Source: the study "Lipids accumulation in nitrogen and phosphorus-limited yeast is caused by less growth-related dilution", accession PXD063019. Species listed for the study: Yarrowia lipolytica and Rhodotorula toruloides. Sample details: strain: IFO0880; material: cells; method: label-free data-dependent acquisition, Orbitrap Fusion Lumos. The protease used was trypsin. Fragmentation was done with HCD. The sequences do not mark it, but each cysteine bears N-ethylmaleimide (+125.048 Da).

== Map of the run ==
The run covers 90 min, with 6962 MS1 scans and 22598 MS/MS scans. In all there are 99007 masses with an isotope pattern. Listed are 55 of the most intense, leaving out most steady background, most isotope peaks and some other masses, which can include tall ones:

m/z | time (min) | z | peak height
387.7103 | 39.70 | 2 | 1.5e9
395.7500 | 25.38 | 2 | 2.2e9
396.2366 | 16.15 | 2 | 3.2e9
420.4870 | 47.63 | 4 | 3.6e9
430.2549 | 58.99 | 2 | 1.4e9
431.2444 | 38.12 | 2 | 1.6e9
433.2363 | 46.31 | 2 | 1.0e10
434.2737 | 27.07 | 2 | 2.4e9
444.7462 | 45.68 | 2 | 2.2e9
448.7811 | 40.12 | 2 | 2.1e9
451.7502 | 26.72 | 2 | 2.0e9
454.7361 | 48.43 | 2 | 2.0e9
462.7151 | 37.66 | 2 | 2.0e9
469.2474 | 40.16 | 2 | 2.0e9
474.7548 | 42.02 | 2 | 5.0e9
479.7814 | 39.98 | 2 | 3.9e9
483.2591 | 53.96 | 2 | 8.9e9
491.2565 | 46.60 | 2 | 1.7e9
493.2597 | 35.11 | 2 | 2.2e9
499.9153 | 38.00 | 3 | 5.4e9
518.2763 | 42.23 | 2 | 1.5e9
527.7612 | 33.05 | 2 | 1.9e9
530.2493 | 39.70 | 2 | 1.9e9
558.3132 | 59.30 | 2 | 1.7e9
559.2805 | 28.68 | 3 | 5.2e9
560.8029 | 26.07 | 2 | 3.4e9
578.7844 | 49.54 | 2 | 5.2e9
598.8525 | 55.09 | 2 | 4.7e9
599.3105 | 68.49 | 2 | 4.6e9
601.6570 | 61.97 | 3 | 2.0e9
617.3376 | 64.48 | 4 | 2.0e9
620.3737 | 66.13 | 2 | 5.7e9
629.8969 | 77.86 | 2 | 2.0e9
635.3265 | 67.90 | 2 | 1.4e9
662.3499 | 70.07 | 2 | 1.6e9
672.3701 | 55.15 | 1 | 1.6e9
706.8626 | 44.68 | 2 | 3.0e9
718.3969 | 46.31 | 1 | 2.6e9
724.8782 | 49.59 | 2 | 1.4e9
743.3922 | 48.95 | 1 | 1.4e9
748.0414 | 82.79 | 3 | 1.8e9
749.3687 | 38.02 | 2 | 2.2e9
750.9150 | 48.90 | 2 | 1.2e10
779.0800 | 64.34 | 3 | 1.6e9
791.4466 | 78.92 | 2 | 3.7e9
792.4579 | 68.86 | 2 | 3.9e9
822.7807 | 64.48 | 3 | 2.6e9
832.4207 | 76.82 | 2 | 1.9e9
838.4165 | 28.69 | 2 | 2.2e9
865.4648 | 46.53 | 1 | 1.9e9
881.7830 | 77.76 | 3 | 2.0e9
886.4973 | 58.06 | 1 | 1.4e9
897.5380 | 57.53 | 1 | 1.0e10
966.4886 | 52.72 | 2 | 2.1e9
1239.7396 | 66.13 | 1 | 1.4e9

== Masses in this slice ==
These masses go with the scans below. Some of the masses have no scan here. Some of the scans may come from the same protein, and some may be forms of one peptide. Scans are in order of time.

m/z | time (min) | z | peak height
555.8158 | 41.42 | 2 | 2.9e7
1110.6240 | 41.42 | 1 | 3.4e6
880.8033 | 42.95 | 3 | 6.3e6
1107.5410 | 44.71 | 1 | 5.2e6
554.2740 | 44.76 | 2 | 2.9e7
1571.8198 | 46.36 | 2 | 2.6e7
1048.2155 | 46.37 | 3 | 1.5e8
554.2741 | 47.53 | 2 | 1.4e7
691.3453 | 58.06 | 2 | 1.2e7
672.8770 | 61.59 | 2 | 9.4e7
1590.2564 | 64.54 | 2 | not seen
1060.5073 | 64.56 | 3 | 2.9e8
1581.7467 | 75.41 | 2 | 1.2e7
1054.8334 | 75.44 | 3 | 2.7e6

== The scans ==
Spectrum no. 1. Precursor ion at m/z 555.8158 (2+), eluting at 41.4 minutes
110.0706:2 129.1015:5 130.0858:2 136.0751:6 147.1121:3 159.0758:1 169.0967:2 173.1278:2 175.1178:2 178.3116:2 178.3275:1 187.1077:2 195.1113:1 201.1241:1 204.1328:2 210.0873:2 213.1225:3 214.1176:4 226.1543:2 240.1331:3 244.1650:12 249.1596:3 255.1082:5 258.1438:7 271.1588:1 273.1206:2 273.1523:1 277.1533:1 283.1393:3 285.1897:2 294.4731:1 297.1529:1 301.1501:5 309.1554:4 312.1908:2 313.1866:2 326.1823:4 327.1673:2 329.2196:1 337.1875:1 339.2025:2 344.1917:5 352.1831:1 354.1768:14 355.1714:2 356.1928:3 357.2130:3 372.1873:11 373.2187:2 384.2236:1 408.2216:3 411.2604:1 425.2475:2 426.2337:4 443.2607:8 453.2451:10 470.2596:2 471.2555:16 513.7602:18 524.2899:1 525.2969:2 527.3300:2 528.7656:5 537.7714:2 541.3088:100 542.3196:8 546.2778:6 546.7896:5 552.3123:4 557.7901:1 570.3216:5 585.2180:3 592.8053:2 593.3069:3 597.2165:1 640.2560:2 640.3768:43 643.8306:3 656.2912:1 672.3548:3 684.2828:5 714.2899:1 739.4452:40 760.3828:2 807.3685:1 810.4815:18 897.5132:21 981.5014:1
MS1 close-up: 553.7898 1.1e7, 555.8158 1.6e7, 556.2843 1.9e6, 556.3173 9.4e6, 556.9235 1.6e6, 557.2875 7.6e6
What each peak is: 159.0758 (int. SA); 169.0967 (int. PA); 175.1178 (y1+); 187.1077 (int. VS); 214.1176 (b3+); 240.1331 (int. VSA-H2O); 258.1438 (int. VSA); 283.1393 (b4-H2O+); 301.1501 (b4+); 344.1917 (a5+); 354.1768 (b5-H2O+); 356.1928 (y3-NH3+); 357.2130 (int. VSAV); 372.1873 (b5+); 373.2187 (y3+); 443.2607 (a6+); 453.2451 (b6-H2O+); 471.2555 (b6+); 541.3088 (y5+); 552.3123 (b7-H2O+); 570.3216 (b7+); 640.3768 (y6+); 739.4452 (y7+); 810.4815 (y8+); 897.5132 (y9+)
Best candidate: GGVSAVVPAPTR, probability 0.99

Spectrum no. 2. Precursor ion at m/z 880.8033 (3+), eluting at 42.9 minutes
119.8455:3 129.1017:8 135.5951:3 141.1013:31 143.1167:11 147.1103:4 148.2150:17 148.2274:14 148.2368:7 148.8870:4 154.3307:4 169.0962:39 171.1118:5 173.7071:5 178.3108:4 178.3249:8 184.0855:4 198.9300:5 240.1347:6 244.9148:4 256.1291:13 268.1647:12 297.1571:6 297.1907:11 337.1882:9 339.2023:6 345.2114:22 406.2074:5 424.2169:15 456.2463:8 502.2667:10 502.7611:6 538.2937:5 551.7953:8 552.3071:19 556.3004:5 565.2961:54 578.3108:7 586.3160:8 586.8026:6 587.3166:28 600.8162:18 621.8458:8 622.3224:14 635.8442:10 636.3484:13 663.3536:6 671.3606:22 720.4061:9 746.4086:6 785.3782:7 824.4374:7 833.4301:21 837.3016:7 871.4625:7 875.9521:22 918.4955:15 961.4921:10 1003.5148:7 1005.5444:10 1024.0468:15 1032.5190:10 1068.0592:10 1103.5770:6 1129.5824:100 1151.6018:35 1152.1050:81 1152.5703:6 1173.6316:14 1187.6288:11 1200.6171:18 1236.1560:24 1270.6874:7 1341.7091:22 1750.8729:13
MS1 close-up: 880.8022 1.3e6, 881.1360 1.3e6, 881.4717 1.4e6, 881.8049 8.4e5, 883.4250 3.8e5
What each peak is: 129.1017 (y1-H2O+); 141.1013 (int. PA-CO); 143.1167 (a2+); 147.1103 (y1+); 169.0962 (int. PA); 171.1118 (b2+); 240.1347 (int. APA); 256.1291 (int. PAS); 268.1647 (b3+); 297.1571 (int. PAQ); 297.1907 (int. PAK); 337.1882 (int. PAPA); 339.2023 (b4+); 345.2114 (y3+); 424.2169 (int. PAPAS); 456.2463 (y4-NH3+); 565.2961 (y11++); 600.8162 (y12++); 671.3606 (b15++); 746.4086 (y7+); 833.4301 (y8+); 875.9521 (y18++); 961.4921 (y9+); 1024.0468 (y21++); 1032.5190 (y10+); 1129.5824 (y11+); 1151.6018 (y24++); 1152.1050 (y24++ M+1); 1200.6171 (y12+); 1341.7091 (b15+); 1750.8729 (y18+)
Best candidate: AVPAPASPAKPPAADVAPAQSSSVQPTK, probability 0.98

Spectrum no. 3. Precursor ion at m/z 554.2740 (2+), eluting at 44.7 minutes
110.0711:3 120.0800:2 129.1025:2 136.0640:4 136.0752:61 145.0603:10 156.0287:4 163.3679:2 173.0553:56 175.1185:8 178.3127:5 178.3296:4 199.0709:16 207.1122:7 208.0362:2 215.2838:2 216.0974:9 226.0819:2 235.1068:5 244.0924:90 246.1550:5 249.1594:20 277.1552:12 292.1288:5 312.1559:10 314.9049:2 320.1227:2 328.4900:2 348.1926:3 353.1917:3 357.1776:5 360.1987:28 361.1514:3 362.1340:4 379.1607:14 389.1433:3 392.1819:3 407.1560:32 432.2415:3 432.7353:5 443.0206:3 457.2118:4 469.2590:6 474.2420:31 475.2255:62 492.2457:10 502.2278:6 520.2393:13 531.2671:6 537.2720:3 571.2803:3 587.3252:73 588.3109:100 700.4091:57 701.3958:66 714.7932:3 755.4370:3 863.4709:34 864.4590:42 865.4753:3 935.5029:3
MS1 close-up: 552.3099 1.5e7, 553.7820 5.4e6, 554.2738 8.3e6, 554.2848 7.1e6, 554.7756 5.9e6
What each peak is: 136.0752 (Y immonium); 145.0603 (a2+); 173.0553 (b2+); 175.1185 (y1+); 207.1122 (int. AY-CO); 216.0974 (a3+); 226.0819 (b3-H2O+); 235.1068 (int. AY); 244.0924 (b3+); 246.1550 (y2+); 249.1594 (int. YL-CO); 277.1552 (int. YL); 292.1288 (int. GAY); 348.1926 (int. AYL); 360.1987 (y3+); 379.1607 (a4+); 389.1433 (b4-H2O+); 407.1560 (b4+); 432.7353 (y7++); 457.2118 (y4-H2O+); 475.2255 (y4+); 492.2457 (a5+); 502.2278 (b5-H2O+); 520.2393 (b5+); 571.2803 (y5-NH3+); 588.3109 (y5+); 701.3958 (y6+); 864.4590 (y7+); 935.5029 (y8+)
Best candidate: DGAYLLN(+0.98)NAR, probability 0.90

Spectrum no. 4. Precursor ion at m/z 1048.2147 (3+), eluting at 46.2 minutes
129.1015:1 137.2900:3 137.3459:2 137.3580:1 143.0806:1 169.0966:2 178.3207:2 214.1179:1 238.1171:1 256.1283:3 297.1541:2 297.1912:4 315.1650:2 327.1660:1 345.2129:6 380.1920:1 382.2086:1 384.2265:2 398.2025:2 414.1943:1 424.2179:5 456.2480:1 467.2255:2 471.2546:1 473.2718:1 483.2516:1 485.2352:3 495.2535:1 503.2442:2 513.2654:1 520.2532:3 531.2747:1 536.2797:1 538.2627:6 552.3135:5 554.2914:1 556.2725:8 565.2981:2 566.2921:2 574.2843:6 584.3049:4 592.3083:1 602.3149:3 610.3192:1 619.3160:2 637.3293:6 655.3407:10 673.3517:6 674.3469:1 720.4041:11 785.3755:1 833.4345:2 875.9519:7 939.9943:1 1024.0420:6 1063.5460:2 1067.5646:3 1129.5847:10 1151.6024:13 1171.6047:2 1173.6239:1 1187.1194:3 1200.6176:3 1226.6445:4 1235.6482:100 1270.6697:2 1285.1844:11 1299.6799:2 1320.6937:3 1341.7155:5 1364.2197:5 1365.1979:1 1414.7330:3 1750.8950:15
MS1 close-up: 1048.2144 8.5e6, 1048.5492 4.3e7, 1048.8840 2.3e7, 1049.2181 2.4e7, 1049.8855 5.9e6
Relative to scan 2, this peptide measures about 502.23 Da heavier. Recurring here: scan 2's y8+, y11+, y11++, y12+, y18+, y18++, y21++ and y24++. Moved by the same mass: that scan's b2+ to 673.3517 (b8+ here).
What each peak is: 129.1015 (y1-H2O+); 143.0806 (b2+); 169.0966 (int. PA); 214.1179 (b3+); 238.1171 (int. PAS-H2O); 256.1283 (int. PAS); 297.1541 (b4-H2O+); 297.1912 (int. PAK); 315.1650 (b4+); 327.1660 (int. QPT); 345.2129 (y3+); 384.2265 (int. SPAK); 398.2025 (b5-H2O+); 424.2179 (int. PAPAS); 456.2480 (y4-NH3+); 473.2718 (y4+); 485.2352 (b6-H2O+); 503.2442 (b6+); 552.3135 (int. PASPAK); 556.2725 (b7-H2O+); 565.2981 (y11++); 574.2843 (b7+); 655.3407 (b8-H2O+); 673.3517 (b8+); 833.4345 (y8+); 875.9519 (y18++); 939.9943 (y19++); 1024.0420 (y21++); 1067.5646 (y22++); 1129.5847 (y11+); 1151.6024 (y24++); 1187.1194 (y25++); 1200.6176 (y12+); 1226.6445 (y26-H2O++); 1235.6482 (y26++); 1285.1844 (y27++); 1299.6799 (y13+); 1320.6937 (y28++); 1364.2197 (y29++); 1750.8950 (y18+)
Best candidate: AAATTSAVPAPASPAKPPAADVAPAQSSSVQPTK, probability 0.99

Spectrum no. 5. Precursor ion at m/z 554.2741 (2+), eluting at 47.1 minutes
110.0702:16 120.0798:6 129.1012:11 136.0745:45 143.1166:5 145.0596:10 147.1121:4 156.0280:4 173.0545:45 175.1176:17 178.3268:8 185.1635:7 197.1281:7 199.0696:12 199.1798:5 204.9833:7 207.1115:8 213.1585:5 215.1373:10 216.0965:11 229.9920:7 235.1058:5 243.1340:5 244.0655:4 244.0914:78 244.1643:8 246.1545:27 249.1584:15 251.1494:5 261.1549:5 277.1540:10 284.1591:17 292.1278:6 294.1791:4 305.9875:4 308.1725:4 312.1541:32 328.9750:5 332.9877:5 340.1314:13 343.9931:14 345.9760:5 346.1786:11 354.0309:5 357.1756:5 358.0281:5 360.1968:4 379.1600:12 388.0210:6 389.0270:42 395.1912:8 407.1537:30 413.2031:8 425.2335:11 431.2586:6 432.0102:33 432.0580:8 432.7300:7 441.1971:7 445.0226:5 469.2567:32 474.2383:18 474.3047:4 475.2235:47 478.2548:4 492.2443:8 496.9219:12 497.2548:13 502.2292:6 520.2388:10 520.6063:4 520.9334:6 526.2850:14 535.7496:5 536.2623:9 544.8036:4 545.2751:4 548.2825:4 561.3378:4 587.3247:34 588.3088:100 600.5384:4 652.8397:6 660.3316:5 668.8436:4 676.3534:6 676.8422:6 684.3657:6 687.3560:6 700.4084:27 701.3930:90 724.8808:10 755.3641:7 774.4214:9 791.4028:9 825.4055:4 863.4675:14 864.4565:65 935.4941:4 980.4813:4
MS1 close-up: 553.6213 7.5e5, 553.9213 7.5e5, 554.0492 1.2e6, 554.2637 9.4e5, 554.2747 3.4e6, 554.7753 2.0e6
Same precursor as scan 3, but 2 min later. The peaks in common include scan 3's y2+, y3+, y4+, y5+, y6+, y7+, y7++ and y8+.
What each peak is: 136.0745 (Y immonium); 145.0596 (a2+); 173.0545 (b2+); 175.1176 (y1+); 207.1115 (int. AY-CO); 216.0965 (a3+); 235.1058 (int. AY); 244.0914 (b3+); 246.1545 (y2+); 249.1584 (int. YL-CO); 277.1540 (int. YL); 292.1278 (int. GAY); 360.1968 (y3+); 379.1600 (a4+); 407.1537 (b4+); 432.7300 (y7++); 475.2235 (y4+); 492.2443 (a5+); 502.2292 (b5-H2O+); 520.2388 (b5+); 588.3088 (y5+); 684.3657 (y6-NH3+); 701.3930 (y6+); 864.4565 (y7+); 935.4941 (y8+)
Best candidate: DGAYLLN(+0.98)NAR, probability 0.80 / DGAYLLNN(+0.98)AR, probability 0.15

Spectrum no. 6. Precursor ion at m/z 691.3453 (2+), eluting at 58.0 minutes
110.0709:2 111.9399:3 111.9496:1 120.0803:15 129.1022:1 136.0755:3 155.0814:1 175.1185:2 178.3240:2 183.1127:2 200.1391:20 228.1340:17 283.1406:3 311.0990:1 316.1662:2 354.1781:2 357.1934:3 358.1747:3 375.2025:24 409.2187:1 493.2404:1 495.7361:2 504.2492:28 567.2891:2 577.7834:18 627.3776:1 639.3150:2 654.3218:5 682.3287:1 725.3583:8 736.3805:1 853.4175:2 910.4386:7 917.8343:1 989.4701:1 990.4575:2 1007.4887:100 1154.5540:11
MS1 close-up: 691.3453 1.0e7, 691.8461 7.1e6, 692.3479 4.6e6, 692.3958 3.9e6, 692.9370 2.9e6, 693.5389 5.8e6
What each peak is: 120.0803 (F immonium); 155.0814 (int. PG); 175.1185 (y1+); 200.1391 (a2+); 228.1340 (b2+); 283.1406 (int. PGQ); 354.1781 (y7-H2O++); 357.1934 (b3-H2O+); 358.1747 (b3-NH3+); 375.2025 (b3+); 409.2187 (y3+); 495.7361 (y10-NH3++); 504.2492 (y10++); 567.2891 (y5+); 577.7834 (y11++); 654.3218 (y6+); 725.3583 (y7+); 853.4175 (y8+); 910.4386 (y9+); 990.4575 (y10-NH3+); 1007.4887 (y10+); 1154.5540 (y11+)
Best candidate: NLFPGQASSAFSR, probability 0.99

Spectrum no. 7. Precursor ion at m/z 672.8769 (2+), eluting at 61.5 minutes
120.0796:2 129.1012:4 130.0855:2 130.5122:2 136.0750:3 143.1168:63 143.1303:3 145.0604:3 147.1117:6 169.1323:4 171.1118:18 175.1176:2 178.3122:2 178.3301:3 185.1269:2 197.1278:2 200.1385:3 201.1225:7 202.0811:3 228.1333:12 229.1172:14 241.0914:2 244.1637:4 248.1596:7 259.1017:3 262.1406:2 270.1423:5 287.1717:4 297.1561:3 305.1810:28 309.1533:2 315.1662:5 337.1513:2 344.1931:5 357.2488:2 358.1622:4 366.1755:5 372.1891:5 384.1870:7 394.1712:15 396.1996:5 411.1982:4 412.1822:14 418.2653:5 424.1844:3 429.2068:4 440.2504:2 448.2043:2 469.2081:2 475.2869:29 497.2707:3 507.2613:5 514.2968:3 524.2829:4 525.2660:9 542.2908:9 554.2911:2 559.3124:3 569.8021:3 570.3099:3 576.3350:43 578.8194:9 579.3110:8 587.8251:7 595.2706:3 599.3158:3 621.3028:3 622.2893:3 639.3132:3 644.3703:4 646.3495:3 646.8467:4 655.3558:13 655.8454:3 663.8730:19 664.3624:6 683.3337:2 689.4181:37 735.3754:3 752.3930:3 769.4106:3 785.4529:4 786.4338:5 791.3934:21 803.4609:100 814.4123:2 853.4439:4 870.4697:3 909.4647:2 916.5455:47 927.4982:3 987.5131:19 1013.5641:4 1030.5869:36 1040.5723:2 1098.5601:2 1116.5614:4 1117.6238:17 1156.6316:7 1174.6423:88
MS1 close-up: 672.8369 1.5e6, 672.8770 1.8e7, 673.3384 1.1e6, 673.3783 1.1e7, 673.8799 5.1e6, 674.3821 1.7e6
What each peak is: 129.1012 (y1-H2O+); 130.0855 (y1-NH3+); 143.1168 (a2+); 145.0604 (int. GS); 147.1117 (y1+); 171.1118 (b2+); 200.1385 (a3+); 202.0811 (int. SN); 228.1333 (b3+); 241.0914 (int. GSN-H2O); 248.1596 (y2+); 259.1017 (int. GSN); 287.1717 (y3-H2O+); 297.1561 (b4-H2O+); 305.1810 (y3+); 315.1662 (b4+); 372.1891 (int. IGSN); 411.1982 (b5-H2O+); 412.1822 (b5-NH3+); 418.2653 (y4+); 429.2068 (b5+); 475.2869 (y5+); 514.2968 (a6+); 524.2829 (b6-H2O+); 525.2660 (b6-NH3+); 542.2908 (b6+); 559.3124 (y11++); 576.3350 (y6+); 578.8194 (y12-H2O++); 579.3110 (y12-NH3++); 587.8251 (y12++); 639.3132 (b7-NH3+); 644.3703 (y13++); 663.8730 (parent-H2O++); 664.3624 (parent-NH3++); 689.4181 (y7+); 752.3930 (b8-NH3+); 769.4106 (b8+); 785.4529 (y8-H2O+); 786.4338 (y8-NH3+); 803.4609 (y8+); 853.4439 (b9-NH3+); 870.4697 (b9+); 916.5455 (y9+); 927.4982 (b10+); 1013.5641 (y10-NH3+); 1030.5869 (y10+); 1040.5723 (b11+); 1117.6238 (y11+); 1156.6316 (y12-H2O+); 1174.6423 (y12+)
Best candidate: GIGSNLNLTGLGTK, probability 0.99

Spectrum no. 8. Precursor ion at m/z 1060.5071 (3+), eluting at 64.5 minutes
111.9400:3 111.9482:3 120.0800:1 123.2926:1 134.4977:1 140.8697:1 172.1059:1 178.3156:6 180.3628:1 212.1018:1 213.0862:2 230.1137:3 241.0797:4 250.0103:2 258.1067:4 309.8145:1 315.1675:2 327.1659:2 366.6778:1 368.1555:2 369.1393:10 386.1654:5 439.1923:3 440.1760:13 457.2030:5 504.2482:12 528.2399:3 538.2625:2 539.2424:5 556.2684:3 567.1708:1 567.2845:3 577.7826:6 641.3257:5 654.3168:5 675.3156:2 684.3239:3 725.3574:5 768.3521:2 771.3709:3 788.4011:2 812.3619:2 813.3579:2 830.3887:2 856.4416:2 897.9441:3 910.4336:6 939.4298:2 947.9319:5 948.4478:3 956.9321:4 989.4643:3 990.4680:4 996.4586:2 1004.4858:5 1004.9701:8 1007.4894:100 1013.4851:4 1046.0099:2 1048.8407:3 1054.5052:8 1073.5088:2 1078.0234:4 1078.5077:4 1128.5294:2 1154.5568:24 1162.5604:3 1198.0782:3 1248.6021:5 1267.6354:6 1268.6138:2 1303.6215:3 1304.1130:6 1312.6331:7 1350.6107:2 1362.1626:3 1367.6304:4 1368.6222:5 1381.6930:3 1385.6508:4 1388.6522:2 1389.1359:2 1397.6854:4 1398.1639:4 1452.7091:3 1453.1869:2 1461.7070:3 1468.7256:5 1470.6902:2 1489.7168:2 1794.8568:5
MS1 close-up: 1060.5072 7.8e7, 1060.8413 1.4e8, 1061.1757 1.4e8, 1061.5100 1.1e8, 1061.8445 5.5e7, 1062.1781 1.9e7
Relative to scan 6, this peptide measures about 1797.82 Da heavier. Recurring here: that scan's y5+, y6+, y7+, y9+, y10+, y10++, y11+ and y11++.
What each peak is: 120.0800 (F immonium); 230.1137 (a2+); 241.0797 (b2-NH3+); 258.1067 (b2+); 315.1675 (int. SNL); 327.1659 (int. PTQ); 368.1555 (b3-H2O+); 369.1393 (b3-NH3+); 386.1654 (b3+); 439.1923 (b4-H2O+); 440.1760 (b4-NH3+); 457.2030 (b4+); 504.2482 (y10++); 528.2399 (int. PTQSN); 538.2625 (b5-H2O+); 539.2424 (b5-NH3+); 556.2684 (b5+); 567.2845 (y5+); 577.7826 (y11++); 641.3257 (int. PTQSNL); 654.3168 (y6+); 684.3239 (b6+); 725.3574 (y7+); 768.3521 (b7-NH3+); 897.9441 (y17++); 910.4336 (y9+); 947.9319 (b18-H2O++); 948.4478 (b18-NH3++); 956.9321 (b18++); 989.4643 (y10-H2O+); 990.4680 (y10-NH3+); 1004.4858 (b19-H2O++); 1004.9701 (b19-NH3++); 1007.4894 (y10+); 1013.4851 (b19++); 1054.5052 (parent-H2O+++); 1073.5088 (b10-NH3+); 1078.0234 (b20-H2O++); 1078.5077 (b20-NH3++); 1154.5568 (y11+); 1162.5604 (y22++); 1198.0782 (y23++); 1248.6021 (y24++); 1267.6354 (y12+); 1303.6215 (y25-H2O++); 1304.1130 (y25-NH3++); 1312.6331 (y25++); 1350.6107 (b26++); 1362.1626 (y26++); 1367.6304 (b13-H2O+); 1368.6222 (b13-NH3+); 1381.6930 (y13+); 1385.6508 (b13+); 1388.6522 (y27-H2O++); 1397.6854 (y27++); 1452.7091 (y28-H2O++); 1453.1869 (y28-NH3++); 1461.7070 (y28++); 1468.7256 (y14+); 1794.8568 (y17+)
Best candidate: QEQAVQTAFSHSAPTQSNLFPGQASSAFSR, probability 0.99

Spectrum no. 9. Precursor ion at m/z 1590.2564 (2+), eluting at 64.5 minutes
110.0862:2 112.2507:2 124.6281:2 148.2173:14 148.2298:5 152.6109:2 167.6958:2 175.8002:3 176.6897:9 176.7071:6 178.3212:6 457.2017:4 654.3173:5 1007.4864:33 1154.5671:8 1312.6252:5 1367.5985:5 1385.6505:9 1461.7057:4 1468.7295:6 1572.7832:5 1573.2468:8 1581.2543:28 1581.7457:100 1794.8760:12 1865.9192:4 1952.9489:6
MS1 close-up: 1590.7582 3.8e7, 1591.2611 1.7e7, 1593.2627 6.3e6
The same neutral mass as scan 8, in a different charge state and at about the same time. Shared peaks include scan 8's b13+, y6+, y10+, y11+, y14+, y17+, y25++ and y28++.
What each peak is: 457.2017 (b4+); 654.3173 (y6+); 1007.4864 (y10+); 1154.5671 (y11+); 1312.6252 (y25++); 1385.6505 (b13+); 1461.7057 (y28++); 1468.7295 (y14+); 1581.2543 (parent-H2O++); 1581.7457 (parent-NH3++); 1794.8760 (y17+); 1865.9192 (y18+); 1952.9489 (y19+)
Best candidate: QEQAVQTAFSHSAPTQSNLFPGQASSAFSR, probability 0.90

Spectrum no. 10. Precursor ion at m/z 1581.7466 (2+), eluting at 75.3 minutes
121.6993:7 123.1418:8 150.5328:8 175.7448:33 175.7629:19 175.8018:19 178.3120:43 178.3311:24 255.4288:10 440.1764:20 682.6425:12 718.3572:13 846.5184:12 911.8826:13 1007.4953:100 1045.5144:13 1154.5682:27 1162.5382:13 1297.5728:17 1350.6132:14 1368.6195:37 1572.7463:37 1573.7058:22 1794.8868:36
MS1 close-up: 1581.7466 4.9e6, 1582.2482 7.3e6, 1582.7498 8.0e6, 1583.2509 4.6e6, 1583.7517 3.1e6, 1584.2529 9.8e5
Relative to scan 9, this peptide measures about 17.02 Da lighter. The peaks in common include that scan's y10+, y11+ and y17+. Moved by the same mass: scan 9's b4+ to 440.1764, b13+ to 1368.6195.
What each peak is: 440.1764 (b4+); 1007.4953 (y10+); 1045.5144 (y20++); 1154.5682 (y11+); 1162.5382 (y22++); 1297.5728 (b12+); 1350.6132 (b13-H2O+); 1368.6195 (b13+); 1572.7463 (parent-H2O++); 1794.8868 (y17+)
Best candidate: (-17.03)-QEQAVQTAFSHSAPTQSNLFPGQASSAFSR, probability 0.60

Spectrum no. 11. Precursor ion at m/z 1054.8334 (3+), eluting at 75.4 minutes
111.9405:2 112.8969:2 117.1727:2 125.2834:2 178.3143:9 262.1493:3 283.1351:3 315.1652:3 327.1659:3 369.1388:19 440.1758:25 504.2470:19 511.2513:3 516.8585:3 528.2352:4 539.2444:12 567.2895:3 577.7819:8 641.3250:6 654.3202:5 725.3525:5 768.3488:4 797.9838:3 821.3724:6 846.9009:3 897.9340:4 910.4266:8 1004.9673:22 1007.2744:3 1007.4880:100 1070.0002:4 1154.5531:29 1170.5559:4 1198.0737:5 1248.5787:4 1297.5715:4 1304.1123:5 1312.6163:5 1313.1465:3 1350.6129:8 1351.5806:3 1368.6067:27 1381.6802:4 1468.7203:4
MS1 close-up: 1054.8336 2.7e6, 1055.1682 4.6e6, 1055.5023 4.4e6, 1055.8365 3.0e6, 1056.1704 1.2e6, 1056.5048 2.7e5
Against scan 9, the neutral mass is about 17.02 Da lighter. Shared peaks include that scan's y6+, y10+, y11+, y14+ and y25++. Shifted by that mass: scan 9's b4+ to 440.1758, b13+ to 1368.6067.
What each peak is: 262.1493 (y2+); 315.1652 (int. SNL); 327.1659 (int. PTQ); 369.1388 (b3+); 440.1758 (b4+); 504.2470 (y10++); 511.2513 (a5+); 528.2352 (int. PTQSN); 539.2444 (b5+); 567.2895 (y5+); 577.7819 (y11++); 641.3250 (int. PTQSNL); 654.3202 (y6+); 725.3525 (y7+); 768.3488 (b7+); 821.3724 (b8-H2O+); 897.9340 (y17++); 910.4266 (y9+); 1004.9673 (b19++); 1007.4880 (y10+); 1070.0002 (b20-NH3++); 1154.5531 (y11+); 1198.0737 (y23++); 1248.5787 (y24++); 1297.5715 (b12+); 1304.1123 (y25-NH3++); 1312.6163 (y25++); 1350.6129 (b13-H2O+); 1351.5806 (b13-NH3+); 1368.6067 (b13+); 1381.6802 (y13+); 1468.7203 (y14+)
Best candidate: (-17.03)-QEQAVQTAFSHSAPTQSNLFPGQASSAFSR, probability 0.99

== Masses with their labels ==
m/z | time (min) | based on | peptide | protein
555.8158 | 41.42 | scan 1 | GGVSAVVPAPTR | RNA polymerase II degradation factor 1 (A0A0K3CVP8)
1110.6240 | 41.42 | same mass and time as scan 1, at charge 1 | GGVSAVVPAPTR | RNA polymerase II degradation factor 1 (A0A0K3CVP8)
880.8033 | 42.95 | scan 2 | AVPAPASPAKPPAADVAPAQSSSVQPTK | Delta(24(24(1)))-sterol reductase (A0A2S9ZYK5)
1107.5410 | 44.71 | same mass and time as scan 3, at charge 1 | DGAYLLN(+0.98)NAR | BY PROTMAP: gi|472588379|gb|EMS25851.1| D-3-phosphoglycerate dehydrogenase [Rhodosporidium toruloides NP11] gi|647396169|emb|CDR38192.1| RHTO0S03e05512g1_1 [Rhodosporidium toruloides] (A0A0K3C567)
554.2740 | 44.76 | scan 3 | DGAYLLN(+0.98)NAR | BY PROTMAP: gi|472588379|gb|EMS25851.1| D-3-phosphoglycerate dehydrogenase [Rhodosporidium toruloides NP11] gi|647396169|emb|CDR38192.1| RHTO0S03e05512g1_1 [Rhodosporidium toruloides] (A0A0K3C567)
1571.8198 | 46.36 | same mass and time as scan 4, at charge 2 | AAATTSAVPAPASPAKPPAADVAPAQSSSVQPTK | Delta(24(24(1)))-sterol reductase (A0A2S9ZYK5)
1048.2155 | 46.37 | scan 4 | AAATTSAVPAPASPAKPPAADVAPAQSSSVQPTK | Delta(24(24(1)))-sterol reductase (A0A2S9ZYK5)
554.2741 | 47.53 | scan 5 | DGAYLLN(+0.98)NAR (site uncertain) | BY PROTMAP: gi|472588379|gb|EMS25851.1| D-3-phosphoglycerate dehydrogenase [Rhodosporidium toruloides NP11] gi|647396169|emb|CDR38192.1| RHTO0S03e05512g1_1 [Rhodosporidium toruloides] (A0A0K3C567)
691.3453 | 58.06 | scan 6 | NLFPGQASSAFSR | RNA polymerase II degradation factor 1 (A0A0K3CVP8)
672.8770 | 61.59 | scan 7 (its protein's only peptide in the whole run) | GIGSNLNLTGLGTK | CP-type G domain-containing protein (A0A0K3C784) (rests on one peptide)
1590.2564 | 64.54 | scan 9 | QEQAVQTAFSHSAPTQSNLFPGQASSAFSR | RNA polymerase II degradation factor 1 (A0A0K3CVP8)
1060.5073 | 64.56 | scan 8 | QEQAVQTAFSHSAPTQSNLFPGQASSAFSR | RNA polymerase II degradation factor 1 (A0A0K3CVP8)
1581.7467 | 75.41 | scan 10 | (-17.03)-QEQAVQTAFSHSAPTQSNLFPGQASSAFSR (uncertain) | RNA polymerase II degradation factor 1 (A0A0K3CVP8), if the peptide is right
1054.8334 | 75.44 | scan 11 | (-17.03)-QEQAVQTAFSHSAPTQSNLFPGQASSAFSR | RNA polymerase II degradation factor 1 (A0A0K3CVP8)

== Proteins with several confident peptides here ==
- Scans 1, 6, 8, 9 and 11: 3 peptides of RNA polymerase II degradation factor 1 (FGENESH: predicted gene_17.105, A0A0K3CVP8). These scans cover residues 16-27 and 475-504 of its 815 residues. Scan 10 may belong here too.
- Scans 2 and 4: 2 peptides of Delta(24(24(1)))-sterol reductase (AAT19DRAFT_10981, A0A2S9ZYK5). These scans cover residues 14-47 of its 495 residues.